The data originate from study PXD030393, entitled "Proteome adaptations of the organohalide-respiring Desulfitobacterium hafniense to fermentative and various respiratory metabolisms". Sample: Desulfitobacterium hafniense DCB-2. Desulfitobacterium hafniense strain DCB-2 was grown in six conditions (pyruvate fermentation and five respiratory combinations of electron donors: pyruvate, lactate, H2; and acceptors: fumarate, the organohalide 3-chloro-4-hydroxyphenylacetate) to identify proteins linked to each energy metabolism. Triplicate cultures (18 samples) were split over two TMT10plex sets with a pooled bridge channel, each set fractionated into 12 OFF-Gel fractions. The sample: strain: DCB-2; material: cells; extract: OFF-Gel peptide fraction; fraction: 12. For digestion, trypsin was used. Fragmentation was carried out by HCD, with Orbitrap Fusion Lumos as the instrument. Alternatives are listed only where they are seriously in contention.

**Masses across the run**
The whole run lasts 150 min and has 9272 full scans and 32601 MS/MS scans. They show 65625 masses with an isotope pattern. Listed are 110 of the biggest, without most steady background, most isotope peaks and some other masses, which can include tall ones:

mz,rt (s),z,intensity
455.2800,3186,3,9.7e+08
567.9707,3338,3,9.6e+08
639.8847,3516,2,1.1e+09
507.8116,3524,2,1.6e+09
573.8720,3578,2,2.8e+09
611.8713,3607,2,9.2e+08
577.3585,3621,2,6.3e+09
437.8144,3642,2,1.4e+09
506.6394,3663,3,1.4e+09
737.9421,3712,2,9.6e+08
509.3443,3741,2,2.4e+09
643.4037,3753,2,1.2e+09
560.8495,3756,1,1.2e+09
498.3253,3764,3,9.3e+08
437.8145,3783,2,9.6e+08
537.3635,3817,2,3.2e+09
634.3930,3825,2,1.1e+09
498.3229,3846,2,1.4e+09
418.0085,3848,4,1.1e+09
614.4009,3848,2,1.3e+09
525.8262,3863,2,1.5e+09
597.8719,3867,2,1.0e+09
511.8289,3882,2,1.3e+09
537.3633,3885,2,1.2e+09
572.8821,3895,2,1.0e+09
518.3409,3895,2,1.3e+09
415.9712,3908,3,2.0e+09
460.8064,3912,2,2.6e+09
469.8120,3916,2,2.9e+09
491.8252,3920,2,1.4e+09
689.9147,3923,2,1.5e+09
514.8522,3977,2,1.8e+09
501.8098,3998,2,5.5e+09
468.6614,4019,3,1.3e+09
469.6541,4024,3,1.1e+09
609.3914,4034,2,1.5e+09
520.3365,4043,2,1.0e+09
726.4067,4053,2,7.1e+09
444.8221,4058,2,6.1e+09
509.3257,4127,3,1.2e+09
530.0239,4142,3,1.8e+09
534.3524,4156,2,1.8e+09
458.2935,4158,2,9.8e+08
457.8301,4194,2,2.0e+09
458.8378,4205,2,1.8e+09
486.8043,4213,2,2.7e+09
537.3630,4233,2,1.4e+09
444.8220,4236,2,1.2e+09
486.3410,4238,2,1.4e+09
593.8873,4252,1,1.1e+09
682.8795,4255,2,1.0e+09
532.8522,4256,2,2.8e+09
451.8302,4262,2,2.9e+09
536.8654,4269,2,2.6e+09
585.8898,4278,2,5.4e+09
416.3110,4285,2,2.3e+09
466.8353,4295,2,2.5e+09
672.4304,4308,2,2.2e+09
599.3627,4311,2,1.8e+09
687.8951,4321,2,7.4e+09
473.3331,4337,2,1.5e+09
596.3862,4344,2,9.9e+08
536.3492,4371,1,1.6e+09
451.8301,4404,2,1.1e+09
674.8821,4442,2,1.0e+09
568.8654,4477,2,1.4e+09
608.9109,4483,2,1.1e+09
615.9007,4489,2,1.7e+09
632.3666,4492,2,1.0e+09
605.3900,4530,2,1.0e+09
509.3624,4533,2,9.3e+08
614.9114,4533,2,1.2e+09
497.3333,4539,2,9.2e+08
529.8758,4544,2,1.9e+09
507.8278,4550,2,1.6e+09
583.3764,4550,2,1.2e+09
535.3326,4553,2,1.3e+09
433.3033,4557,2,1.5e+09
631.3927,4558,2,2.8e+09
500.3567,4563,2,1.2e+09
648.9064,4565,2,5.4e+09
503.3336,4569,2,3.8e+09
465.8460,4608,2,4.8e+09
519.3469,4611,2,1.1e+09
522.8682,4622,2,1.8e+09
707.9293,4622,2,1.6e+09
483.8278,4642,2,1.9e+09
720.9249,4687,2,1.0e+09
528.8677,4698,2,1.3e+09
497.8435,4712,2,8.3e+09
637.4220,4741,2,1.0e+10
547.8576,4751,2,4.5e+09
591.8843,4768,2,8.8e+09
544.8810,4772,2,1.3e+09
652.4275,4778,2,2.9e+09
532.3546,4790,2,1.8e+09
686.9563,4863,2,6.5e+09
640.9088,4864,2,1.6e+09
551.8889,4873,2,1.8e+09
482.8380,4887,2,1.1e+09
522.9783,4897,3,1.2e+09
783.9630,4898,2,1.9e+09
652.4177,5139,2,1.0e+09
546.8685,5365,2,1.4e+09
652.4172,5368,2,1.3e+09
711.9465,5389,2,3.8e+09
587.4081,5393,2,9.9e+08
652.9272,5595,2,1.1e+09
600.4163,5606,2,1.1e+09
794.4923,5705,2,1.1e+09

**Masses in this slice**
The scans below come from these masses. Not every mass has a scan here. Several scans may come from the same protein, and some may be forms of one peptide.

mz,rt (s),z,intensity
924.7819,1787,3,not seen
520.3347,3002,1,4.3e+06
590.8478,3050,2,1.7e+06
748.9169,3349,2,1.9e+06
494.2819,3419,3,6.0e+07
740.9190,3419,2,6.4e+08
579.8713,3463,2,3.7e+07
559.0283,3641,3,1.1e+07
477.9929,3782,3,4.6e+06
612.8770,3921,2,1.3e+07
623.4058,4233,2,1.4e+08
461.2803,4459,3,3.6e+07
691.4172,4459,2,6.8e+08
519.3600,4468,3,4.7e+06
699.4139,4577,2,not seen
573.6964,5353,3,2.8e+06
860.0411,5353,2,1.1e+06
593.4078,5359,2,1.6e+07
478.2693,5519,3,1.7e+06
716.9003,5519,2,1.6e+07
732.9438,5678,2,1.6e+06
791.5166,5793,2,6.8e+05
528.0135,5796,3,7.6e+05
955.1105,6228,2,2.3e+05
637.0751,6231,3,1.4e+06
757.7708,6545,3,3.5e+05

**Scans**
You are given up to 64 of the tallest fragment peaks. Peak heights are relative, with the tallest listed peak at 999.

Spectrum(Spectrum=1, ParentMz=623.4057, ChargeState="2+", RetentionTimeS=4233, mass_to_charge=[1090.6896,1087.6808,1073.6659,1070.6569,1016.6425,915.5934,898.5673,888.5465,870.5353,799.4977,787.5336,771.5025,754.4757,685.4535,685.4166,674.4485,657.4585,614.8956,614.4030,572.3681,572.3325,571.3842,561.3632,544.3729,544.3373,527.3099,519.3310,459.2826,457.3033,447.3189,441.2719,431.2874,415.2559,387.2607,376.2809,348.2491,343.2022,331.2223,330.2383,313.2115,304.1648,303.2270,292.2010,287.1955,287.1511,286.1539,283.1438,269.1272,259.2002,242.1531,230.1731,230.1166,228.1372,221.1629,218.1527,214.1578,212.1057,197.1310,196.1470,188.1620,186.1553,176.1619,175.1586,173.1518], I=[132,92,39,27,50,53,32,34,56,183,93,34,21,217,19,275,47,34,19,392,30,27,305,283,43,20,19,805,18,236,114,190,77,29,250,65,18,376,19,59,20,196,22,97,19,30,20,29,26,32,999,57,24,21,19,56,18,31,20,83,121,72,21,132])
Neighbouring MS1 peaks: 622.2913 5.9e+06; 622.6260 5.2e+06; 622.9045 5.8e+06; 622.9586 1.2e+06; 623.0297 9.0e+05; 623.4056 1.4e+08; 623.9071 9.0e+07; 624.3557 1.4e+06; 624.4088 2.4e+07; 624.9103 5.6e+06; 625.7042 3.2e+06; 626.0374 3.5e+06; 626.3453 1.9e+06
Peak labels: 376.28 is y1+ +K(+229.16), 447.32 is y2+ +A, 561.36 is y3+ +N, 674.45 is y4+ +L, 787.53 is y5+ +I, 915.59 is y6+ +Q, 331.22 is b1+ +(+229.16)-T, 459.28 is b2+ +Q, 572.37 is b3+ +I, 685.45 is b4+ +L, 799.50 is b5+ +N, 870.54 is b6+ +A, 544.34 is y3-NH3+, 898.57 is y6-NH3+, 441.27 is b2-H2O+, 303.23 is a1+, 431.29 is a2+, 544.37 is a3+, 657.46 is a4+, 771.50 is a5+, 614.40 is prec-H2O++, 614.90 is prec-NH3++, 214.16 is int(QI-CO), 228.14 is int(LN), 242.15 is int(QI), 230.17 is tag ion
Potential peptides:
1. (+229.16)-TQILNAK(+229.16) (near certain)
Source protein: Bifunctional protein FolD 1 (folD1, Q24ZZ6)

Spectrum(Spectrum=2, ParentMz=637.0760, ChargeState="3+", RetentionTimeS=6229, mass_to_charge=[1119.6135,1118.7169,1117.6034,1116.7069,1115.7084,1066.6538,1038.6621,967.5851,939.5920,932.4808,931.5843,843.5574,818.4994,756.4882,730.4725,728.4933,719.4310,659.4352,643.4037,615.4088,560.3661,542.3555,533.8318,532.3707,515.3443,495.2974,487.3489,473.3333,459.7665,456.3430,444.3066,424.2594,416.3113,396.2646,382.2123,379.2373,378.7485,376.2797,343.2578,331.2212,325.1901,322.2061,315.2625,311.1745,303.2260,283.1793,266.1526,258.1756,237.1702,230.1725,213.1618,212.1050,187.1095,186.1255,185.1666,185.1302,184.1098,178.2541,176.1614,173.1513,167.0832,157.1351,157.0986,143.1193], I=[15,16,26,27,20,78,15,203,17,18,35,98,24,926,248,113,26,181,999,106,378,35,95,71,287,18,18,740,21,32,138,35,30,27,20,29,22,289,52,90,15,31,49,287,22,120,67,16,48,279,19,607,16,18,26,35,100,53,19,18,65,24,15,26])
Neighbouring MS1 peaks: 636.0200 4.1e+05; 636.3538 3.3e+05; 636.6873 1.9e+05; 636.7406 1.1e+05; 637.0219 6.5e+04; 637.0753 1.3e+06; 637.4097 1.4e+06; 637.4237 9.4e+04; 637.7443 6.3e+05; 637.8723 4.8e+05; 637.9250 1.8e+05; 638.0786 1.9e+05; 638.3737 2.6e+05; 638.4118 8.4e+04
Peak labels: 376.28 is y1+ +K(+229.16), 473.33 is y2+ +P, 237.17 is y2++, 560.37 is y3+ +S, 659.44 is y4+ +V, 730.47 is y5+ +A, 843.56 is y6+ +I, 331.22 is b1+ +(+229.16)-T, 444.31 is b2+ +I, 515.34 is b3+ +A, 643.40 is b4+ +Q, 756.49 is b5+ +I, 967.59 is b7+ +PN, 1066.65 is b8+ +V, 542.36 is y3-H2O+, 1038.66 is y8-H2O+, 303.23 is a1+, 416.31 is a2+, 487.35 is a3+, 615.41 is a4+, 728.49 is a5+, 939.59 is a7+, 157.14 is int(IA-CO), 184.11 is int(PN-CO), 185.13 is int(IA), 185.17 is int(VI-CO), 187.11 is int(VS), 212.11 is int(PN), 213.16 is int(VI), 311.17 is int(PNV), 325.19 is int(IPN), 424.26 is int(IPNV), 495.30 is int(PNVIA), 230.17 is tag ion
Potential peptides:
1. (+229.16)-TIAQIPNVIAVSPK(+229.16) (near certain)
Source protein: ABC transporter permease (Dhaf_0490, B8FU08)

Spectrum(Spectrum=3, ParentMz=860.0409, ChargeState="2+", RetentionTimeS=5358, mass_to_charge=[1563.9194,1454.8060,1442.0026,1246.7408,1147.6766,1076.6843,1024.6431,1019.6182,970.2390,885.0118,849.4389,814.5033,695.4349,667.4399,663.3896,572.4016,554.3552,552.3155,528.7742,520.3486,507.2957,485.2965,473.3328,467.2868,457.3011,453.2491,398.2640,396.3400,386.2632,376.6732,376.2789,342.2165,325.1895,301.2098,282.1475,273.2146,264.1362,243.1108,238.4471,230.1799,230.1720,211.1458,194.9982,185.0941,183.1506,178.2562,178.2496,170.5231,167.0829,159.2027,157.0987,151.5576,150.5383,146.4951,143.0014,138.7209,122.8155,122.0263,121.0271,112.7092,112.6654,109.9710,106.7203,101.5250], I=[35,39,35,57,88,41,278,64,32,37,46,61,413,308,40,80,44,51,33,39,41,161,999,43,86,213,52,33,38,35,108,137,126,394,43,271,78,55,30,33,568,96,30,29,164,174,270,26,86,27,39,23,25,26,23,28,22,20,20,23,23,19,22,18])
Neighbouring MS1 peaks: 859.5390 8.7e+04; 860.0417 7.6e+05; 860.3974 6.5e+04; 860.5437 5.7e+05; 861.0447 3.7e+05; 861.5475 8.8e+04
Peak labels: 376.28 is y1+ +K(+229.16), 473.33 is y2+ +P, 572.40 is y3+ +V, 814.50 is y5+ +NQ, 1024.64 is y7+ +PL, 301.21 is b1+ +(+229.16)-A, 398.26 is b2+ +P, 485.30 is b3+ +S, 695.43 is b5+ +PI, 1019.62 is b8+ +PLN, 1147.68 is b9+ +Q, 1246.74 is b10+ +V, 467.29 is b3-H2O+, 273.21 is a1+, 457.30 is a3+, 667.44 is a5+, 157.10 is int(PS-CO), 167.08 is int(PS-H2O), 183.15 is int(PI-CO), 185.09 is int(PS), 211.15 is int(PI), 243.11 is int(NQ), 264.14 is int(PSP-H2O), 282.15 is int(PSP), 325.19 is int(PLN), 453.25 is int(PLNQ), 552.32 is int(PLNQV), 663.39 is int(PIPLNQ), 230.17 is tag ion
Potential peptides:
1. (+229.16)-APSPIPLNQVPK(+229.16) (near certain)
Source protein: Tetratricopeptide TPR_2 repeat protein (Dhaf_3919, B8FSE6)

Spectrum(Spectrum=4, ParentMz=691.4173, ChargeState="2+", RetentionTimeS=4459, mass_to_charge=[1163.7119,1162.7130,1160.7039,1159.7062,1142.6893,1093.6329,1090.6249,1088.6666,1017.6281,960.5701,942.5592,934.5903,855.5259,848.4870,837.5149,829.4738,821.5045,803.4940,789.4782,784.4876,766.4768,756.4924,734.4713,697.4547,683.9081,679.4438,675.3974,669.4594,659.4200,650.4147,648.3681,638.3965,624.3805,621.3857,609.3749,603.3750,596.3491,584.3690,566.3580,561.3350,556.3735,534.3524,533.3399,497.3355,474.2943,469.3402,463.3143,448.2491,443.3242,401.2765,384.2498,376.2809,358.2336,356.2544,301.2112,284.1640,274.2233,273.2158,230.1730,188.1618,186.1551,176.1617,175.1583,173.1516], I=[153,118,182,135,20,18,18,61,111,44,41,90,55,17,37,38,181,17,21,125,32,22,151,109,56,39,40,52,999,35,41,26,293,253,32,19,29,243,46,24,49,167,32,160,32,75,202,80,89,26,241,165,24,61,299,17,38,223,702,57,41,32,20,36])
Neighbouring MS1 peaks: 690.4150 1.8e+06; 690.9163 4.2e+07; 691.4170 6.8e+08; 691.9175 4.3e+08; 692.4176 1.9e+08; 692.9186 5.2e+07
Peak labels: 376.28 is y1+ +K(+229.16), 463.31 is y2+ +S, 534.35 is y3+ +A, 621.39 is y4+ +S, 734.47 is y5+ +L, 821.50 is y6+ +S, 934.59 is y7+ +L, 301.21 is b1+ +(+229.16)-A, 448.25 is b2+ +M(+15.99), 561.34 is b3+ +L, 648.37 is b4+ +S, 848.49 is b6+ +LS, 603.38 is y4-H2O+, 803.49 is y6-H2O+, 1017.63 is y8-CH4SO+, 384.25 is b2-CH4SO+, 497.34 is b3-CH4SO+, 584.37 is b4-CH4SO+, 697.45 is b5-CH4SO+, 784.49 is b6-CH4SO+, 855.53 is b7-CH4SO+, 942.56 is b8-CH4SO+, 273.22 is a1+, 533.34 is a3+, 659.42 is prec-CH4SO++, 230.17 is tag ion
Potential peptides:
1. (+229.16)-AM(+15.99)LSLSASK(+229.16) (near certain)
Source protein: Rubrerythrin (Dhaf_2235, B8FSQ7)

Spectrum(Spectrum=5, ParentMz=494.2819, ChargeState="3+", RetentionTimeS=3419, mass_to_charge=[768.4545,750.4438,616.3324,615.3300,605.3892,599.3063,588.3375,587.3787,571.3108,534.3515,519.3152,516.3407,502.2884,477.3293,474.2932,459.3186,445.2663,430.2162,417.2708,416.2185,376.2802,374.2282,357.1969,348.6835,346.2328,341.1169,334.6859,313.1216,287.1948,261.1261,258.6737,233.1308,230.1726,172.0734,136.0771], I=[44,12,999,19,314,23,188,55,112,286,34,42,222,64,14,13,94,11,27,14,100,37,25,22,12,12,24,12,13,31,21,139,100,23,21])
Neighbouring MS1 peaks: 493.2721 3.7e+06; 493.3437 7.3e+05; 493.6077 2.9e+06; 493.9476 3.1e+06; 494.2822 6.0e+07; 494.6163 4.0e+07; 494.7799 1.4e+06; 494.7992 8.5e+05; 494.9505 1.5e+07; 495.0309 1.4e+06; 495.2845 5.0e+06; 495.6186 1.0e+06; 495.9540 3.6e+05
Peak labels: 376.28 is y1+ +K(+229.16), 477.33 is y2+ +T, 534.35 is y3+ +G, 605.39 is y4+ +A, 768.45 is y5+ +Y, 287.19 is b1+ +(+229.16)-G, 374.23 is b2+ +S, 445.27 is b3+ +A, 502.29 is b4+ +G, 616.33 is b5+ +N, 459.32 is y2-H2O+, 516.34 is y3-H2O+, 258.67 is y3-H2O++, 587.38 is y4-H2O+, 750.44 is y5-H2O+, 599.31 is b5-NH3+, 346.23 is a2+, 417.27 is a3+, 474.29 is a4+, 588.34 is a5+, 172.07 is int(GN), 233.13 is int(PY-CO), 261.13 is int(PY), 136.08 is Y immonium, 230.17 is tag ion
Potential peptides:
1. (+229.16)-GSAGNPYAGTK(+229.16) (near certain)
Source protein: Rubrerythrin (Dhaf_2235, B8FSQ7)

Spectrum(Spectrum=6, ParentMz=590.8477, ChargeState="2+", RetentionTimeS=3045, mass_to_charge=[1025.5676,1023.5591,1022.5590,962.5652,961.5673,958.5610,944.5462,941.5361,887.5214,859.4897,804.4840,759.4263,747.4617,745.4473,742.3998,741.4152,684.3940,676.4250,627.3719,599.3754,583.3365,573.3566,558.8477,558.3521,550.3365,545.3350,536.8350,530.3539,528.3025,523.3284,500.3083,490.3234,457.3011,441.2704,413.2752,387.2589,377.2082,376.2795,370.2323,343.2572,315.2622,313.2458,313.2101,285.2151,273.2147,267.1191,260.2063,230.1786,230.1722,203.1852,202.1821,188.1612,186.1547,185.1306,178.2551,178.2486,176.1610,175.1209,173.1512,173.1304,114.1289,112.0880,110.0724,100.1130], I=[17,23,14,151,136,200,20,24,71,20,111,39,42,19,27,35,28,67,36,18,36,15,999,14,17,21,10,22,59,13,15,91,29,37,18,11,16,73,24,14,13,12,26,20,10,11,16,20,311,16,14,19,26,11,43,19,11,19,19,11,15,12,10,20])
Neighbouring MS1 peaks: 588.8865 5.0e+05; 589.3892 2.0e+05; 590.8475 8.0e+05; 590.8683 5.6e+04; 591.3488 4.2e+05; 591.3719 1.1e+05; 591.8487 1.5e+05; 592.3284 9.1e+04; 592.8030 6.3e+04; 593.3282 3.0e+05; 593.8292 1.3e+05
Peak labels: 376.28 is y1+ +K(+229.16), 490.32 is y2+ +N, 676.43 is y4+ +SV, 747.46 is y5+ +A, 804.48 is y6+ +G, 377.21 is b1+ +(+229.16)-M(+15.99), 370.23 is b2-CH4SO+, 441.27 is b3-CH4SO+, 528.30 is b4-CH4SO+, 627.37 is b5-CH4SO+, 741.42 is b6-CH4SO+, 558.85 is prec-CH4SO++, 230.17 is tag ion
Potential peptides:
1. (+229.16)-M(+15.99)GASVNK(+229.16) (very likely)
Source protein: 2-C-methyl-D-erythritol 4-phosphate cytidylyltransferase (ispD, B8G1T8)

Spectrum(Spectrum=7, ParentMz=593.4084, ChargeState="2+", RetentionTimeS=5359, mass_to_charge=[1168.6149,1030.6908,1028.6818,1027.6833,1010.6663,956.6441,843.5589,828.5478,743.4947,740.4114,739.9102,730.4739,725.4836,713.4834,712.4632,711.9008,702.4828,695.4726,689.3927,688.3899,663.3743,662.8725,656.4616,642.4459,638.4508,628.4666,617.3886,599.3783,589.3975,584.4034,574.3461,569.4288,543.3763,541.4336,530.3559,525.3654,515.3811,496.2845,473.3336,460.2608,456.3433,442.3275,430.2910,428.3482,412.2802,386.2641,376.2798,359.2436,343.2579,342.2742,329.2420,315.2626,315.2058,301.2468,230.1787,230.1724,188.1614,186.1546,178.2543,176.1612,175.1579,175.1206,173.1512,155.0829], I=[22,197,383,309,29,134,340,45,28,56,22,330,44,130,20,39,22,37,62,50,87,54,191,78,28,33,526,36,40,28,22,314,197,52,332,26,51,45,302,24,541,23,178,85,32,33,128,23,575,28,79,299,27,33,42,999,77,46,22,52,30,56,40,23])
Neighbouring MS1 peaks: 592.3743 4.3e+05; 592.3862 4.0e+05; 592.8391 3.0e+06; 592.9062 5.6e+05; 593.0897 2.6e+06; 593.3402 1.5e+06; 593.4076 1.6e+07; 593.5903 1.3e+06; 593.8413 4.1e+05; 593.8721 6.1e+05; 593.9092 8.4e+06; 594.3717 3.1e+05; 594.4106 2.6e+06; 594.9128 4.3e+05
Peak labels: 376.28 is y1+ +K(+229.16), 473.33 is y2+ +P, 530.36 is y3+ +G, 617.39 is y4+ +S, 730.47 is y5+ +L, 843.56 is y6+ +L, 343.26 is b1+ +(+229.16)-L, 456.34 is b2+ +L, 569.43 is b3+ +L, 656.46 is b4+ +S, 713.48 is b5+ +G, 599.38 is y4-H2O+, 712.46 is y5-H2O+, 638.45 is b4-H2O+, 695.47 is b5-H2O+, 315.26 is a1+, 428.35 is a2+, 541.43 is a3+, 628.47 is a4+, 584.40 is prec-H2O++, 155.08 is int(GP), 230.17 is tag ion
Potential peptides:
1. (+229.16)-LLLSGPK(+229.16) (near certain)
Source protein: CRISPR-associated endoribonuclease (Dhaf_3942, B8FSG8)

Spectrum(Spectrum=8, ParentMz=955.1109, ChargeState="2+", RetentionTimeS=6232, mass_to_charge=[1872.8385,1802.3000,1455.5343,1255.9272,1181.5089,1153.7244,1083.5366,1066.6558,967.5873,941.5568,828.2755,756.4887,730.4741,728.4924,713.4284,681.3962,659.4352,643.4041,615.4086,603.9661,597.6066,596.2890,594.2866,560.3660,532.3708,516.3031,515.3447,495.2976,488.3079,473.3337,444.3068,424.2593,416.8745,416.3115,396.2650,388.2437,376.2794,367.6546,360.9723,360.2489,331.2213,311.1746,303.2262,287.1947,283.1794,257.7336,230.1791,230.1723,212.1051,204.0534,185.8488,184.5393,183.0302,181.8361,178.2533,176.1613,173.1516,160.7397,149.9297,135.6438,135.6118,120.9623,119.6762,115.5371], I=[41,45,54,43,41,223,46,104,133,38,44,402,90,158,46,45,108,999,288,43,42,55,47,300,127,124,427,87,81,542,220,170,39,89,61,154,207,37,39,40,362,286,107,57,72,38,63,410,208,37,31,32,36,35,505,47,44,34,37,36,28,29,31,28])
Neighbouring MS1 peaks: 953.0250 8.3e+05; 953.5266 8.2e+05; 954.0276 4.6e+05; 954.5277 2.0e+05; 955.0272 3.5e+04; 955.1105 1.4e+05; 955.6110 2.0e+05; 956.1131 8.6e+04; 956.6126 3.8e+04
Same neutral mass as scan 2, in a different charge state and at about the same time. Recurring here: scan 2's b5+, b7+, b8+, y1+, y2+, y3+, y4+ and y5+.
Peak labels: 376.28 is y1+ +K(+229.16), 473.33 is y2+ +P, 560.37 is y3+ +S, 659.44 is y4+ +V, 730.47 is y5+ +A, 1153.72 is y9+, 331.22 is b1+ +(+229.16)-T, 444.31 is b2+ +I, 515.34 is b3+ +A, 643.40 is b4+ +Q, 756.49 is b5+ +I, 967.59 is b7+ +PN, 1066.66 is b8+ +V, 303.23 is a1+, 416.31 is a2+, 615.41 is a4+, 728.49 is a5+, 212.11 is int(PN), 311.17 is int(PNV), 424.26 is int(IPNV), 495.30 is int(PNVIA), 230.17 is tag ion
Potential peptides:
1. (+229.16)-TIAQIPNVIAVSPK(+229.16) (near certain)
Source protein: ABC transporter permease (Dhaf_0490, B8FU08)

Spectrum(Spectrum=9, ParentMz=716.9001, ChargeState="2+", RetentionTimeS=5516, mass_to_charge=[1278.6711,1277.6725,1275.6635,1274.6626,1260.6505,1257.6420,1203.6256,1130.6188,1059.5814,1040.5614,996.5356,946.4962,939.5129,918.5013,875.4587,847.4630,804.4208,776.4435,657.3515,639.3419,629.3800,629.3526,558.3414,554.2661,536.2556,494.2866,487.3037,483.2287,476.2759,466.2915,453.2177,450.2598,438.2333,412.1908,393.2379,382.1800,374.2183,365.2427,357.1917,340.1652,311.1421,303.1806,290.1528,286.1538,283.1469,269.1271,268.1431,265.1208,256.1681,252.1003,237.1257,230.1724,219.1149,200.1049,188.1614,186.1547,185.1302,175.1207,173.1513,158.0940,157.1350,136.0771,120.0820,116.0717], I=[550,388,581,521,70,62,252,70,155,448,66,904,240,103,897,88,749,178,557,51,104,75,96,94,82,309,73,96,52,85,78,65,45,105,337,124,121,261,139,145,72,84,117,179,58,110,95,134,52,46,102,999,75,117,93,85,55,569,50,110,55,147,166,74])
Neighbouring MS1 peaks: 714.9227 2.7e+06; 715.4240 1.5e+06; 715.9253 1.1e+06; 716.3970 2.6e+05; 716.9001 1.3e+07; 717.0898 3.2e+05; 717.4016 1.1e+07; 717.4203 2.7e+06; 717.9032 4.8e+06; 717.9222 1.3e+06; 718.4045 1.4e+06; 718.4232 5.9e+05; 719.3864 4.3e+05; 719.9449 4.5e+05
Peak labels: 175.12 is y1+ +R, 303.18 is y2+ +Q, 374.22 is y3+ +A, 487.30 is y4+ +I, 558.34 is y5+ +A, 629.38 is y6+ +A, 776.44 is y7+ +F, 939.51 is y8+ +Y, 1040.56 is y9+ +T, 393.24 is b1+ +(+229.16)-Y, 494.29 is b2+ +T, 657.35 is b3+ +Y, 804.42 is b4+ +F, 875.46 is b5+ +A, 946.50 is b6+ +A, 1059.58 is b7+ +I, 1130.62 is b8+ +A, 158.09 is y1-NH3+, 286.15 is y2-NH3+, 357.19 is y3-NH3+, 476.28 is b2-H2O+, 639.34 is b3-H2O+, 365.24 is a1+, 466.29 is a2+, 629.35 is a3+, 847.46 is a5+, 918.50 is a6+, 157.14 is int(AI-CO), 185.13 is int(AI), 200.10 is int(AQ), 219.11 is int(FA), 237.13 is int(TY-CO), 256.17 is int(AAI), 265.12 is int(TY), 283.15 is int(YF-CO), 290.15 is int(FAA), 311.14 is int(YF), 382.18 is int(YFA), 412.19 is int(TYF), 453.22 is int(YFAA), 483.23 is int(TYFA), 120.08 is F immonium, 136.08 is Y immonium, 230.17 is tag ion
Potential peptides:
1. (+229.16)-YTYFAAIAQR (near certain)
Source protein: Rubrerythrin (Dhaf_2235, B8FSQ7)

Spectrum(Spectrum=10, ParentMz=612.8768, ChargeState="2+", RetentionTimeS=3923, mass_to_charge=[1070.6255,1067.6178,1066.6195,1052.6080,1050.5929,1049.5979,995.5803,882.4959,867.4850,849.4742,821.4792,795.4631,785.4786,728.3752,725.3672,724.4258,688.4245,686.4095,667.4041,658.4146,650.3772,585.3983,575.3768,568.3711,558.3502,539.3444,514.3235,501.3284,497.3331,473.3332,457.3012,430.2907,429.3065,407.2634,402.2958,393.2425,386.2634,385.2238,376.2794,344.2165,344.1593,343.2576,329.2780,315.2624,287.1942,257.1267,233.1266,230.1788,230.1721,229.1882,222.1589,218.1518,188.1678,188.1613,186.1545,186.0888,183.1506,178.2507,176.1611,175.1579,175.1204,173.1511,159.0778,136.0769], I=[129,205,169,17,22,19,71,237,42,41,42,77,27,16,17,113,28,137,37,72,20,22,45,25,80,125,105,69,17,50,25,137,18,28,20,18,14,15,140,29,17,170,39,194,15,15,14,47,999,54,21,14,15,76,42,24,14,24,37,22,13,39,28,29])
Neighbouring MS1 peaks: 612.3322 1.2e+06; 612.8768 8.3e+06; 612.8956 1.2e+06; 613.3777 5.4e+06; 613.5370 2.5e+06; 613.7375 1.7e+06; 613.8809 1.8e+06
Peak labels: 376.28 is y1+ +K(+229.16), 539.34 is y2+ +Y, 667.40 is y3+ +Q, 724.43 is y4+ +G, 795.46 is y5+ +A, 882.50 is y6+ +S, 343.26 is b1+ +(+229.16)-I, 430.29 is b2+ +S, 501.33 is b3+ +A, 558.35 is b4+ +G, 686.41 is b5+ +Q, 849.47 is b6+ +Y, 650.38 is y3-NH3+, 315.26 is a1+, 402.30 is a2+, 473.33 is a3+, 658.41 is a5+, 821.48 is a6+, 257.13 is int(AGQ), 344.16 is int(SAGQ), 136.08 is Y immonium, 230.17 is tag ion
Potential peptides:
1. (+229.16)-ISAGQYK(+229.16) (near certain)
Source protein: CRISPR-associated endoribonuclease (Dhaf_3942, B8FSG8)

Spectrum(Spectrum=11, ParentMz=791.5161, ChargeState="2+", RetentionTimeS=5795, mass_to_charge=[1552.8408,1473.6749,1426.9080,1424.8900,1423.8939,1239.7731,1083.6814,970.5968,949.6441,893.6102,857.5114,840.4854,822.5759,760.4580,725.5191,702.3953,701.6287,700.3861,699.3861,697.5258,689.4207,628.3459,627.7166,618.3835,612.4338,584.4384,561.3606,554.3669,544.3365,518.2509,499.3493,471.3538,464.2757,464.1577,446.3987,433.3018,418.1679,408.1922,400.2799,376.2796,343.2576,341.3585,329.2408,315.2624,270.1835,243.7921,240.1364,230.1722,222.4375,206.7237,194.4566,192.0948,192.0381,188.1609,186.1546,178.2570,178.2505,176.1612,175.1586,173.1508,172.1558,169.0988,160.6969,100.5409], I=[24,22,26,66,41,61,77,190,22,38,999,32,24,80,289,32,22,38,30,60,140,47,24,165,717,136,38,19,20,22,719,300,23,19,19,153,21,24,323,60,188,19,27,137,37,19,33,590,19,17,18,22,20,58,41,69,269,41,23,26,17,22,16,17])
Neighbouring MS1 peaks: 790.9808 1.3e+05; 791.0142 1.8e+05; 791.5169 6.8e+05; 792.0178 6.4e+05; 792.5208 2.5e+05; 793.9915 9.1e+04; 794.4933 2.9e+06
Peak labels: 376.28 is y1+ +K(+229.16), 433.30 is y2+ +G, 561.36 is y3+ +Q, 618.38 is y4+ +G, 689.42 is y5+ +A, 760.46 is y6+ +A, 857.51 is y7+ +P, 970.60 is y8+ +I, 1083.68 is y9+ +I, 1239.77 is y11+ +GV, 343.26 is b1+ +(+229.16)-L, 400.28 is b2+ +G, 499.35 is b3+ +V, 612.43 is b4+ +I, 725.52 is b5+ +I, 822.58 is b6+ +P, 893.61 is b7+ +A, 544.34 is y3-NH3+, 840.49 is y7-NH3+, 315.26 is a1+, 471.35 is a3+, 584.44 is a4+, 697.53 is a5+, 169.10 is int(PA), 240.14 is int(PAA), 270.18 is int(GVI), 230.17 is tag ion
Potential peptides:
1. (+229.16)-LGVIIPAAGQGK(+229.16) (near certain)
Source protein: 2-C-methyl-D-erythritol 4-phosphate cytidylyltransferase (ispD, B8G1T8)

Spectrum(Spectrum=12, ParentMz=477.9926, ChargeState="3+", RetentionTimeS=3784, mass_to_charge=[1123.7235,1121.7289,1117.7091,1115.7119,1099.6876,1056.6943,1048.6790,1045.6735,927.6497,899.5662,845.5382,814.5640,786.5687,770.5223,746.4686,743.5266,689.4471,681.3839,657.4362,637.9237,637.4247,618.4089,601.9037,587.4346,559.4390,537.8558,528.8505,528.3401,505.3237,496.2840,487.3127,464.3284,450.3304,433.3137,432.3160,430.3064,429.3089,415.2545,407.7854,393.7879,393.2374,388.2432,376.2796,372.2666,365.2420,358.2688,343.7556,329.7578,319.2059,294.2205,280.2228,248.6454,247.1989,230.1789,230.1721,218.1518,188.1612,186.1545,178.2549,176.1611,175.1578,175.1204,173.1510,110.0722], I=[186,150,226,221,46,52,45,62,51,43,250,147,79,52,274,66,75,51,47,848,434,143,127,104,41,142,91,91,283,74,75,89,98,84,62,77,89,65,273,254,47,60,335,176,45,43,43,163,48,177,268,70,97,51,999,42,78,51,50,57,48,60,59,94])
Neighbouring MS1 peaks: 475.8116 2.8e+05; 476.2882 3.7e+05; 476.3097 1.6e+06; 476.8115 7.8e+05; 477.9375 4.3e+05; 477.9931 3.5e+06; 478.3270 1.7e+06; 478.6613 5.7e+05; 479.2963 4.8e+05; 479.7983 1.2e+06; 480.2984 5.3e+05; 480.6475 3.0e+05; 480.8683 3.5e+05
Peak labels: 376.28 is y1+ +K(+229.16), 505.32 is y2+ +E, 618.41 is y3+ +I, 689.45 is y4+ +A, 746.47 is y5+ +G, 845.54 is y6+ +V, 587.43 is b1+ +(+229.16)-K(+229.16), 294.22 is b1++, 343.76 is b2++ +V, 743.53 is b3+ +G, 372.27 is b3++, 814.56 is b4+ +A, 407.79 is b4++, 927.65 is b5+ +I, 464.33 is b5++, 1056.69 is b6+ +E, 528.85 is b6++, 358.27 is y1-H2O+, 487.31 is y2-H2O+, 559.44 is a1+, 786.57 is a4+, 230.17 is tag ion
Potential peptides:
1. (+229.16)-K(+229.16)VGAIEK(+229.16) (near certain)
Source protein: Rubrerythrin (Dhaf_2235, B8FSQ7)

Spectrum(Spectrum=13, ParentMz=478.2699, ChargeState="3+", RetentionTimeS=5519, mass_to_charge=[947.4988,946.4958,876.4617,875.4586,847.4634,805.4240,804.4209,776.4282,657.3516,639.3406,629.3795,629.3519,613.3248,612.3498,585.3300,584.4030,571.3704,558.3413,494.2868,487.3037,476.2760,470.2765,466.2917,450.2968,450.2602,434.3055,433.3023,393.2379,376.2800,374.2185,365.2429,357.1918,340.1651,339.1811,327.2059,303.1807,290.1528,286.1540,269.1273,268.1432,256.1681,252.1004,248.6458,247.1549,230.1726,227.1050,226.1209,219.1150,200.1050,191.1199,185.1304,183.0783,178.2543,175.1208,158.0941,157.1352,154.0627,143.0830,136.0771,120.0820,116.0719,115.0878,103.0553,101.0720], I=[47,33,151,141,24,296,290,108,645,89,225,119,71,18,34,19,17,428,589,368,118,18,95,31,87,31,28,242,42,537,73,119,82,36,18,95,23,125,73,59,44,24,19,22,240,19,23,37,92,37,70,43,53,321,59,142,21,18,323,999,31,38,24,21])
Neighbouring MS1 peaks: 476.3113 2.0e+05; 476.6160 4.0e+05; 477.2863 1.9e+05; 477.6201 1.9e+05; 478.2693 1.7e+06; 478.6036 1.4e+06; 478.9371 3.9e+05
The same neutral mass as scan 9, at another charge and at about the same time. Recurring here: that scan's b5+, b6+, y1+, y2+, y3+, y4+, y5+ and y6+.
Peak labels: 175.12 is y1+ +R, 303.18 is y2+ +Q, 374.22 is y3+ +A, 487.30 is y4+ +I, 558.34 is y5+ +A, 629.38 is y6+ +A, 393.24 is b1+ +(+229.16)-Y, 494.29 is b2+ +T, 657.35 is b3+ +Y, 804.42 is b4+ +F, 875.46 is b5+ +A, 946.50 is b6+ +A, 158.09 is y1-NH3+, 286.15 is y2-NH3+, 357.19 is y3-NH3+, 470.28 is y4-NH3+, 612.35 is y6-NH3+, 476.28 is b2-H2O+, 639.34 is b3-H2O+, 365.24 is a1+, 466.29 is a2+, 629.35 is a3+, 776.43 is a4+, 847.46 is a5+, 115.09 is int(AA-CO), 143.08 is int(AA), 157.14 is int(AI-CO), 185.13 is int(AI), 191.12 is int(FA-CO), 200.11 is int(AQ), 219.12 is int(FA), 256.17 is int(AAI), 290.15 is int(FAA), 327.21 is int(AAIA), 101.07 is Q immonium, 120.08 is F immonium, 136.08 is Y immonium, 230.17 is tag ion, 805.42 is b4+ iso1, 876.46 is b5+ iso1
Potential peptides:
1. (+229.16)-YTYFAAIAQR (near certain)
Source protein: Rubrerythrin (Dhaf_2235, B8FSQ7)

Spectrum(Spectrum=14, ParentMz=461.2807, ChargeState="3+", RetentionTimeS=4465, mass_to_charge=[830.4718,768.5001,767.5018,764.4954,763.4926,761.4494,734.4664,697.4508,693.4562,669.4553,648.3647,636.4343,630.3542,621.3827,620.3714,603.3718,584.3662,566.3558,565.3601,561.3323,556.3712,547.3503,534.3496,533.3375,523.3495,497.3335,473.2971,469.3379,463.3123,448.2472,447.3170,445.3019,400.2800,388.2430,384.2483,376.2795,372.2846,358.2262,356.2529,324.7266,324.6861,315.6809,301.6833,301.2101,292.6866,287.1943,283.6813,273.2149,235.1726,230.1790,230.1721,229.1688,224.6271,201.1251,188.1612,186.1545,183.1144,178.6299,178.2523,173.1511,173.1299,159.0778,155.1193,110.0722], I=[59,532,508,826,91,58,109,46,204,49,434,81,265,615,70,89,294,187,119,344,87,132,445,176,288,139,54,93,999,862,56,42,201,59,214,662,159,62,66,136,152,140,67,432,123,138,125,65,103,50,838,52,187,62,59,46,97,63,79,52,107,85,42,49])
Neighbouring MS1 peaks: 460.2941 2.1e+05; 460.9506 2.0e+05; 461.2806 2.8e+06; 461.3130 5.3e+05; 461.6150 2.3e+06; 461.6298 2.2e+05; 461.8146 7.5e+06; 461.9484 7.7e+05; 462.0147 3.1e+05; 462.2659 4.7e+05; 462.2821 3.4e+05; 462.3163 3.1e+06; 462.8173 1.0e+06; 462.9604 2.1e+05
The same neutral mass as scan 4, at another charge and at about the same time. Recurring here: that scan's b2+, b3+, b4+, y1+, y2+, y3+, y4+ and y5+.
Peak labels: 376.28 is y1+ +K(+229.16), 463.31 is y2+ +S, 534.35 is y3+ +A, 621.38 is y4+ +S, 734.47 is y5+ +L, 301.21 is b1+ +(+229.16)-A, 448.25 is b2+ +M(+15.99), 561.33 is b3+ +L, 648.36 is b4+ +S, 761.45 is b5+ +L, 445.30 is y2-H2O+, 603.37 is y4-H2O+, 384.25 is b2-CH4SO+, 497.33 is b3-CH4SO+, 584.37 is b4-CH4SO+, 630.35 is b4-H2O+, 697.45 is b5-CH4SO+, 830.47 is b6-H2O+, 273.21 is a1+, 533.34 is a3+, 620.37 is a4+, 159.08 is int(SA), 173.13 is int(LS-CO), 183.11 is int(LS-H2O), 201.13 is int(LS), 230.17 is tag ion
Potential peptides:
1. (+229.16)-AM(+15.99)LSLSASK(+229.16) (near certain)
Source protein: Rubrerythrin (Dhaf_2235, B8FSQ7)

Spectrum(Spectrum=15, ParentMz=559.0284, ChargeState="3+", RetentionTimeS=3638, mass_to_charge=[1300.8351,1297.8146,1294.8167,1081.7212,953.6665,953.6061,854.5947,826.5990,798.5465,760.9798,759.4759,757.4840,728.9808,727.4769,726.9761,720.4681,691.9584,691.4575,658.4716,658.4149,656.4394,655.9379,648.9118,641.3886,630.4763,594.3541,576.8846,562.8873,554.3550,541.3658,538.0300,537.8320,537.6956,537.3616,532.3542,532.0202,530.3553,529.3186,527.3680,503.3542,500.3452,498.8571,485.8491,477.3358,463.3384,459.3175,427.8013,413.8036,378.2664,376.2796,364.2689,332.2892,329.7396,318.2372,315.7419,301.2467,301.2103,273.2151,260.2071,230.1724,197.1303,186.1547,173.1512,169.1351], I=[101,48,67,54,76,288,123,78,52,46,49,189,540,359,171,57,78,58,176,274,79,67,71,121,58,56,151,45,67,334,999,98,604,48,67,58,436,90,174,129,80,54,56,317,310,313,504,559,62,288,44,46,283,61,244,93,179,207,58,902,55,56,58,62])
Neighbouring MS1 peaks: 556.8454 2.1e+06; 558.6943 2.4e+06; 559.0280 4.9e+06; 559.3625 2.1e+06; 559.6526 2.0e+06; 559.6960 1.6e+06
Peak labels: 376.28 is y1+ +K(+229.16), 594.35 is y3+ +AM(+15.99), 301.21 is b1+ +(+229.16)-A, 658.47 is b2+ +K(+229.16), 329.74 is b2++, 378.27 is b3++ +P, 854.59 is b4+ +V, 427.80 is b4++, 953.67 is b5+ +V, 477.34 is b5++, 1081.72 is b6+ +Q, 541.37 is b6++, 576.88 is b7++ +A, 459.32 is y2-CH4SO+, 530.36 is y3-CH4SO+, 658.41 is y4-CH4SO+, 757.48 is y5-CH4SO+, 953.61 is y7-CH4SO+, 273.22 is a1+, 630.48 is a2+, 826.60 is a4+, 537.70 is prec-CH4SO+++, 230.17 is tag ion, 538.03 is prec-CH4SO+++ iso1
Potential peptides:
1. (+229.16)-AK(+229.16)PVVQAM(+15.99)K(+229.16) (near certain)
Source protein: Bifunctional protein FolD 1 (folD1, Q24ZZ6)

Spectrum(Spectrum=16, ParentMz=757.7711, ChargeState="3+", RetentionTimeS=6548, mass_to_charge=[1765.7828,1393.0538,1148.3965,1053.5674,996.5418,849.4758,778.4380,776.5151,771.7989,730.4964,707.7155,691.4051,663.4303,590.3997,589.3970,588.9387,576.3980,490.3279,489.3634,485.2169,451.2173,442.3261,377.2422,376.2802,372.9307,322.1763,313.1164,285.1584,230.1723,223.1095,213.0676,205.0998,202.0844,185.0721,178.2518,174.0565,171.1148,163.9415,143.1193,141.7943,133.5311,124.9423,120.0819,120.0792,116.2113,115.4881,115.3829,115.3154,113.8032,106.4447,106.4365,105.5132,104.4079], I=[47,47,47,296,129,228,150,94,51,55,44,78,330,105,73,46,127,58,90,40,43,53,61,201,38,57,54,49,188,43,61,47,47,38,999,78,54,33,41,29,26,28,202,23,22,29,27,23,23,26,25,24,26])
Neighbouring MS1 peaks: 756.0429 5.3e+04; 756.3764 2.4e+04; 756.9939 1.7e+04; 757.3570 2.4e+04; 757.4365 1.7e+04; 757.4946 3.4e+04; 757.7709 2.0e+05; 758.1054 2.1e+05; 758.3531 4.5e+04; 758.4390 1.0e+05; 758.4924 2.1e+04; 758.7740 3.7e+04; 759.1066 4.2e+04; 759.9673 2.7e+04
Peak labels: 376.28 is y1+ +K(+229.16), 489.36 is y2+ +I, 576.40 is y3+ +S, 663.43 is y4+ +S, 776.52 is y5+ +I, 377.24 is b1+ +(+229.16)-F, 490.33 is b2+ +I, 691.41 is b4+ +NS, 778.44 is b5+ +S, 849.48 is b6+ +A, 996.54 is b7+ +F, 1053.57 is b8+ +G, 143.12 is int(GL-CO), 171.11 is int(GL), 202.08 is int(NS), 205.10 is int(FG), 285.16 is int(GLN), 120.08 is F immonium, 230.17 is tag ion
Potential peptides:
1. (+229.16)-FINSSAFGLNSQISSIK(+229.16) (near certain)
Source protein: Diguanylate phosphodiesterase (Dhaf_3594, B8FQS4)

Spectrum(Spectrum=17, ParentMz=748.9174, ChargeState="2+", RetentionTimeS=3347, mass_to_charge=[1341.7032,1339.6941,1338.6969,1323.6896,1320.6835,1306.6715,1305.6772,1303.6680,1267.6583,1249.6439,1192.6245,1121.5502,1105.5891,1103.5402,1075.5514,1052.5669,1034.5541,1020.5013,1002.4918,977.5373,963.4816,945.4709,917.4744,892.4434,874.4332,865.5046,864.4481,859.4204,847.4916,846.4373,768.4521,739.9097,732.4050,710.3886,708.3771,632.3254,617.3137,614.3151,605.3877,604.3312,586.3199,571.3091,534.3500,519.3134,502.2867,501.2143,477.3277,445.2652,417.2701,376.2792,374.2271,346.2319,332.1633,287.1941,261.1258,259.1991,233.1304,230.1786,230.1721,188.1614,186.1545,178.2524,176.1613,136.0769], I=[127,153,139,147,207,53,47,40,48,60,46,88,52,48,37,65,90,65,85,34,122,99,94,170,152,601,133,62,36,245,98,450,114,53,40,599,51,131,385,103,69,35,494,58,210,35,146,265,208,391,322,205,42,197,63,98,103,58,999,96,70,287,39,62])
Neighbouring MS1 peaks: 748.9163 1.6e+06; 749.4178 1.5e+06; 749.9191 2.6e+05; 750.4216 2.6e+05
Peak labels: no ion series assigned
Potential peptides: unassigned

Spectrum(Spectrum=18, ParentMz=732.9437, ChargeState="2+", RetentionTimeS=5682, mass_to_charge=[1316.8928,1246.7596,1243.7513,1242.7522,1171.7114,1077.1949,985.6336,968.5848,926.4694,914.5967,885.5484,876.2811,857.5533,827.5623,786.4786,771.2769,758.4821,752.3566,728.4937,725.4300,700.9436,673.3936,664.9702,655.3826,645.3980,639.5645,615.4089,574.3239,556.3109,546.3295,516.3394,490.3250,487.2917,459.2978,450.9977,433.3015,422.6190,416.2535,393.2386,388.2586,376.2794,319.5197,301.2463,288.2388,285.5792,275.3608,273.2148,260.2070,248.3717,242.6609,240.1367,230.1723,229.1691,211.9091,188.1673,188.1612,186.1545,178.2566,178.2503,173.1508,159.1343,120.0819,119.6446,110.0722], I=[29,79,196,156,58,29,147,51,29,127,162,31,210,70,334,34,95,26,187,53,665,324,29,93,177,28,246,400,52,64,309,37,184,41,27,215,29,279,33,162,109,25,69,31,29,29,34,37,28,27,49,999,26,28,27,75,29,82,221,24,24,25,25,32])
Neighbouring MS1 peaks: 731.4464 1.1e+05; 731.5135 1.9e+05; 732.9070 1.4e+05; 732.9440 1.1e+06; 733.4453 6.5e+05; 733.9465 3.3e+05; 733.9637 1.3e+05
Peak labels: 376.28 is y1+ +K(+229.16), 433.30 is y2+ +G, 416.25 is b1+ +(+229.16)-W, 487.29 is b2+ +A, 574.32 is b3+ +S, 673.39 is b4+ +V, 786.48 is b5+ +I, 885.55 is b6+ +V, 516.34 is y3-CH4SO+, 615.41 is y4-CH4SO+, 728.49 is y5-CH4SO+, 827.56 is y6-CH4SO+, 914.60 is y7-CH4SO+, 985.63 is y8-CH4SO+, 556.31 is b3-H2O+, 655.38 is b4-H2O+, 968.58 is b7-CH4SO+, 388.26 is a1+, 459.30 is a2+, 546.33 is a3+, 645.40 is a4+, 758.48 is a5+, 857.55 is a6+, 700.94 is prec-CH4SO++, 230.17 is tag ion
Potential peptides:
1. (+229.16)-WASVIVM(+15.99)GK(+229.16) (near certain)
Source protein: Diguanylate phosphodiesterase (Dhaf_3594, B8FQS4)

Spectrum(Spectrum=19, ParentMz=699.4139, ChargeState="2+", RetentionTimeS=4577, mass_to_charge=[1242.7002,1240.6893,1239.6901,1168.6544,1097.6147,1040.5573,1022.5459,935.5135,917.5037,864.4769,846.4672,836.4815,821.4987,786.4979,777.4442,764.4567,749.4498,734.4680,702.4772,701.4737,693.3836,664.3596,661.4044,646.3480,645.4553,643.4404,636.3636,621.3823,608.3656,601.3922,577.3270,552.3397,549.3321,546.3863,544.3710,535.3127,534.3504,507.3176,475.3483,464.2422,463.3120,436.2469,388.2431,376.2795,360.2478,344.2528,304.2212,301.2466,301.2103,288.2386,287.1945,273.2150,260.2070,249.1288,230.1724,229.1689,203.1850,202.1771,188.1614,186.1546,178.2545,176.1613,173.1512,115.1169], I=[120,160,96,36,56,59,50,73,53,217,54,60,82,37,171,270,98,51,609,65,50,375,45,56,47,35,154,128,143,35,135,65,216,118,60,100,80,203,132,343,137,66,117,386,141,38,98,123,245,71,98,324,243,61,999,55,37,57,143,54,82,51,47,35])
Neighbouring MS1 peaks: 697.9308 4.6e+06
Relative to scan 14, the neutral mass is about 15.99 Da heavier. Recurring here: scan 14's b1+, y1+, y2+, y3+, y4+ and y5+. Shifted by that mass: scan 14's b2+ to 464.24, b3+ to 577.33, b4+ to 664.36, b5+ to 777.44.
Peak labels: 376.28 is y1+ +K(+229.16), 463.31 is y2+ +S, 534.35 is y3+ +A, 621.38 is y4+ +S, 734.47 is y5+ +L, 821.50 is y6+ +S, 1097.61 is y8+ +M(+31.99)L, 301.21 is b1+ +(+229.16)-A, 464.24 is b2+ +M(+31.99), 577.33 is b3+ +L, 664.36 is b4+ +S, 777.44 is b5+ +L, 864.48 is b6+ +S, 935.51 is b7+ +A, 1022.55 is b8+ +S, 646.35 is b4-H2O+, 846.47 is b6-H2O+, 917.50 is b7-H2O+, 273.22 is a1+, 436.25 is a2+, 549.33 is a3+, 636.36 is a4+, 749.45 is a5+, 836.48 is a6+, 230.17 is tag ion
Potential peptides:
1. (+229.16)-AM(+31.99)LSLSASK(+229.16) (very likely)
Source protein: Rubrerythrin (Dhaf_2235, B8FSQ7)

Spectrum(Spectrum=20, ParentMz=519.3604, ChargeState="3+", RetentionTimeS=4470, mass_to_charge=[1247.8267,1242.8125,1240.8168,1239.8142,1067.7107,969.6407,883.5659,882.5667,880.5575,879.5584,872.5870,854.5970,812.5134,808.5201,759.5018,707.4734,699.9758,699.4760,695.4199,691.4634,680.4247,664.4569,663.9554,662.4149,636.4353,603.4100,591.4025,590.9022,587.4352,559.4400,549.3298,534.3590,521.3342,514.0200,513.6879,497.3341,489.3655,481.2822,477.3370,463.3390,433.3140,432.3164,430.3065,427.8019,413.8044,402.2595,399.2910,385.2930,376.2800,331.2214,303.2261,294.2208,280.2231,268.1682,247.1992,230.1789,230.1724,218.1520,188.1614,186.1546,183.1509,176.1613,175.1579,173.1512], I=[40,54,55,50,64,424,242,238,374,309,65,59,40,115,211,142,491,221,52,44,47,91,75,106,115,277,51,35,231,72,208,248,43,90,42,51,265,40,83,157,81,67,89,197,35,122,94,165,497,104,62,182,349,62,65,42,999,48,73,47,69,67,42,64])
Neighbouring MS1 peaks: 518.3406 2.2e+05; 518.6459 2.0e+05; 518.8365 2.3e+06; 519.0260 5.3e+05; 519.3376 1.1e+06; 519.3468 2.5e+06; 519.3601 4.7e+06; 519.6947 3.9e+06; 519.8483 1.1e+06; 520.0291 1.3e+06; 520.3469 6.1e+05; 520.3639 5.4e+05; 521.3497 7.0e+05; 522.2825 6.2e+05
Peak labels: 376.28 is y1+ +K(+229.16), 489.37 is y2+ +I, 603.41 is y3+ +N, 759.50 is y5+ +GV, 872.59 is y6+ +L, 969.64 is y7+ +P, 587.44 is b1+ +(+229.16)-K(+229.16), 294.22 is b1++, 399.29 is b3++ +PL, 854.60 is b4+ +G, 427.80 is b4++, 477.34 is b5++ +V, 1067.71 is b6+ +N, 534.36 is b6++, 590.90 is b7++ +I, 559.44 is a1+, 513.69 is prec-NH3+++, 268.17 is int(PLG), 481.28 is int(PLGVN), 230.17 is tag ion, 591.40 is b7++ iso1
Potential peptides:
1. (+229.16)-K(+229.16)PLGVNIK(+229.16) (near certain)
Source protein: Tetratricopeptide TPR_2 repeat protein (Dhaf_3919, B8FSE6)

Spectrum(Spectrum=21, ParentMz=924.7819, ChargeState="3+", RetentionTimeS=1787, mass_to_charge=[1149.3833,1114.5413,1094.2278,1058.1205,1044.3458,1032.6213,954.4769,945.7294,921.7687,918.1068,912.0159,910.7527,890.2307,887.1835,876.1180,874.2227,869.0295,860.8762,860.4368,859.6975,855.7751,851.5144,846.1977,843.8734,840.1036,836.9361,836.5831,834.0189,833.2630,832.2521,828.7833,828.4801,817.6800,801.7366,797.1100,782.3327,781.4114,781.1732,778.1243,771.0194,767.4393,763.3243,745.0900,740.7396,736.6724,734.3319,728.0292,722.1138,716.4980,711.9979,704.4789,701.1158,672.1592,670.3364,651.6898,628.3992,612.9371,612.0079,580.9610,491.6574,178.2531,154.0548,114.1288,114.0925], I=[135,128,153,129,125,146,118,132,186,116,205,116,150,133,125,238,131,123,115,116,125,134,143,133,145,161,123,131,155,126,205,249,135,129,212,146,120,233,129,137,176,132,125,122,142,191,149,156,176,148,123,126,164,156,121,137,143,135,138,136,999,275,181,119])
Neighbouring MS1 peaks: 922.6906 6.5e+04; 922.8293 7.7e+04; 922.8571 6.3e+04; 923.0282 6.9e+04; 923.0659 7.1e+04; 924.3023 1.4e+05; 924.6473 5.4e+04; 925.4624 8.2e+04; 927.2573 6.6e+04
Peak labels: no ion series assigned
Potential peptides: unknown

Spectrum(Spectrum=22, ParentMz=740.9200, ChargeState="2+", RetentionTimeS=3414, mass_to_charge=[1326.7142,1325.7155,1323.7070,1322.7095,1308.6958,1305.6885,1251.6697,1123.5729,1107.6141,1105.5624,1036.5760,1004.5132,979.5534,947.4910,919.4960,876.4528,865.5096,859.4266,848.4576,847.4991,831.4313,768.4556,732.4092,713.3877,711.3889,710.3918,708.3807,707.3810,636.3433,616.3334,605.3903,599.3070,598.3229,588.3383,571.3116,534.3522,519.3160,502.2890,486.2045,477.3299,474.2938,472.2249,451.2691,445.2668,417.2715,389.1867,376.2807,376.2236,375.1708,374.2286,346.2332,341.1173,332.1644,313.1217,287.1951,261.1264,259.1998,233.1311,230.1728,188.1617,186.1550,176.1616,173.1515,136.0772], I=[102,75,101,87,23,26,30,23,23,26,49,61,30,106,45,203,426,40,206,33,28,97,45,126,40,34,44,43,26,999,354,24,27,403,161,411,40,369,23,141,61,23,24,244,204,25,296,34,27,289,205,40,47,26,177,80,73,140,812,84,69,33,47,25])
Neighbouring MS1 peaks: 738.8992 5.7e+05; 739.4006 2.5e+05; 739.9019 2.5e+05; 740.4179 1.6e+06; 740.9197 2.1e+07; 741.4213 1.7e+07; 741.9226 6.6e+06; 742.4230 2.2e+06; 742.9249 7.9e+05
The same neutral mass as scan 5, at another charge and at about the same time. Shared peaks include that scan's b3+, b4+, b5+, y1+, y2+, y3+, y4+ and y5+.
Peak labels: 376.28 is y1+ +K(+229.16), 477.33 is y2+ +T, 534.35 is y3+ +G, 605.39 is y4+ +A, 768.46 is y5+ +Y, 865.51 is y6+ +P, 979.55 is y7+ +N, 1036.58 is y8+ +G, 1107.61 is y9+ +A, 287.20 is b1+ +(+229.16)-G, 374.23 is b2+ +S, 445.27 is b3+ +A, 502.29 is b4+ +G, 616.33 is b5+ +N, 713.39 is b6+ +P, 876.45 is b7+ +Y, 947.49 is b8+ +A, 1004.51 is b9+ +G, 1105.56 is b10+ +T, 847.50 is y6-H2O+, 598.32 is b5-H2O+, 599.31 is b5-NH3+, 859.43 is b7-NH3+, 259.20 is a1+, 346.23 is a2+, 417.27 is a3+, 474.29 is a4+, 588.34 is a5+, 848.46 is a7+, 919.50 is a8+, 732.41 is prec-NH3++, 233.13 is int(PY-CO), 261.13 is int(PY), 332.16 is int(PYA), 375.17 is int(NPY), 389.19 is int(PYAG), 136.08 is Y immonium, 230.17 is tag ion
Potential peptides:
1. (+229.16)-GSAGNPYAGTK(+229.16) (near certain)
Source protein: Rubrerythrin (Dhaf_2235, B8FSQ7)

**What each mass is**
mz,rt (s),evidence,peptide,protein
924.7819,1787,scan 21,unassigned,-
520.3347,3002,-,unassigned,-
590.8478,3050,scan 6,(+229.16)-M(+15.99)GASVNK(+229.16),ispD
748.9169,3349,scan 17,unassigned,-
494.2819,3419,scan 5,(+229.16)-GSAGNPYAGTK(+229.16),Rubrerythrin (B8FSQ7)
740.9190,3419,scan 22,(+229.16)-GSAGNPYAGTK(+229.16),Rubrerythrin (B8FSQ7)
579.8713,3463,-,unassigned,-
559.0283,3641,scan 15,(+229.16)-AK(+229.16)PVVQAM(+15.99)K(+229.16),folD1
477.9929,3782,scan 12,(+229.16)-K(+229.16)VGAIEK(+229.16),Rubrerythrin (B8FSQ7)
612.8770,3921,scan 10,(+229.16)-ISAGQYK(+229.16),CRISPR-associated endoribonuclease (B8FSG8)
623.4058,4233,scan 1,(+229.16)-TQILNAK(+229.16),folD1
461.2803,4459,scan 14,(+229.16)-AM(+15.99)LSLSASK(+229.16),Rubrerythrin (B8FSQ7)
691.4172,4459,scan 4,(+229.16)-AM(+15.99)LSLSASK(+229.16),Rubrerythrin (B8FSQ7)
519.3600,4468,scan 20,(+229.16)-K(+229.16)PLGVNIK(+229.16),Tetratricopeptide TPR_2 repeat protein (B8FSE6)
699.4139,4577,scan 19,(+229.16)-AM(+31.99)LSLSASK(+229.16),Rubrerythrin (B8FSQ7)
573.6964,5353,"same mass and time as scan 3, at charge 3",(+229.16)-APSPIPLNQVPK(+229.16),Tetratricopeptide TPR_2 repeat protein (B8FSE6)
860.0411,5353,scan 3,(+229.16)-APSPIPLNQVPK(+229.16),Tetratricopeptide TPR_2 repeat protein (B8FSE6)
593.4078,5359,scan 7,(+229.16)-LLLSGPK(+229.16),CRISPR-associated endoribonuclease (B8FSG8)
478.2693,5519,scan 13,(+229.16)-YTYFAAIAQR,Rubrerythrin (B8FSQ7)
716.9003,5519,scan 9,(+229.16)-YTYFAAIAQR,Rubrerythrin (B8FSQ7)
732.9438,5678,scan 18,(+229.16)-WASVIVM(+15.99)GK(+229.16),Diguanylate phosphodiesterase (B8FQS4)
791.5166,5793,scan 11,(+229.16)-LGVIIPAAGQGK(+229.16),ispD
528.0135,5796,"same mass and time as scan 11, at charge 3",(+229.16)-LGVIIPAAGQGK(+229.16),ispD
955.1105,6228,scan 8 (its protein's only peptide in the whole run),(+229.16)-TIAQIPNVIAVSPK(+229.16),ABC transporter permease (B8FU08) (rests on one peptide)
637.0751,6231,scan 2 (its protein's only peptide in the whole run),(+229.16)-TIAQIPNVIAVSPK(+229.16),ABC transporter permease (B8FU08) (rests on one peptide)
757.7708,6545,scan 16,(+229.16)-FINSSAFGLNSQISSIK(+229.16),Diguanylate phosphodiesterase (B8FQS4)

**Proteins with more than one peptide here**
- Scans 1 and 15: 2 peptides of Bifunctional protein FolD 1 (folD1, Q24ZZ6). These scans cover residues 2-15 of its 281 residues.
- Scans 3 and 20: 2 peptides of Tetratricopeptide TPR_2 repeat protein (Dhaf_3919, B8FSE6). These scans cover residues 37-44 and 217-228 of its 495 residues.
- Scans 4, 5, 9, 12, 13, 14, 19 and 22: 4 peptides of Rubrerythrin (Dhaf_2235, B8FSQ7). These scans cover residues 73-81, 212-222, 241-250 and 324-330 of its 392 residues.
- Scans 6 and 11: 2 peptides of 2-C-methyl-D-erythritol 4-phosphate cytidylyltransferase (ispD, B8G1T8). These scans cover residues 4-15 and 17-23 of its 242 residues.
- Scans 7 and 10: 2 peptides of CRISPR-associated endoribonuclease (Dhaf_3942, B8FSG8). These scans cover residues 116-122 and 213-219 of its 246 residues.
- Scans 16 and 18: 2 peptides of Diguanylate phosphodiesterase (Dhaf_3594, B8FQS4). These scans cover residues 239-255 and 269-277 of its 402 residues.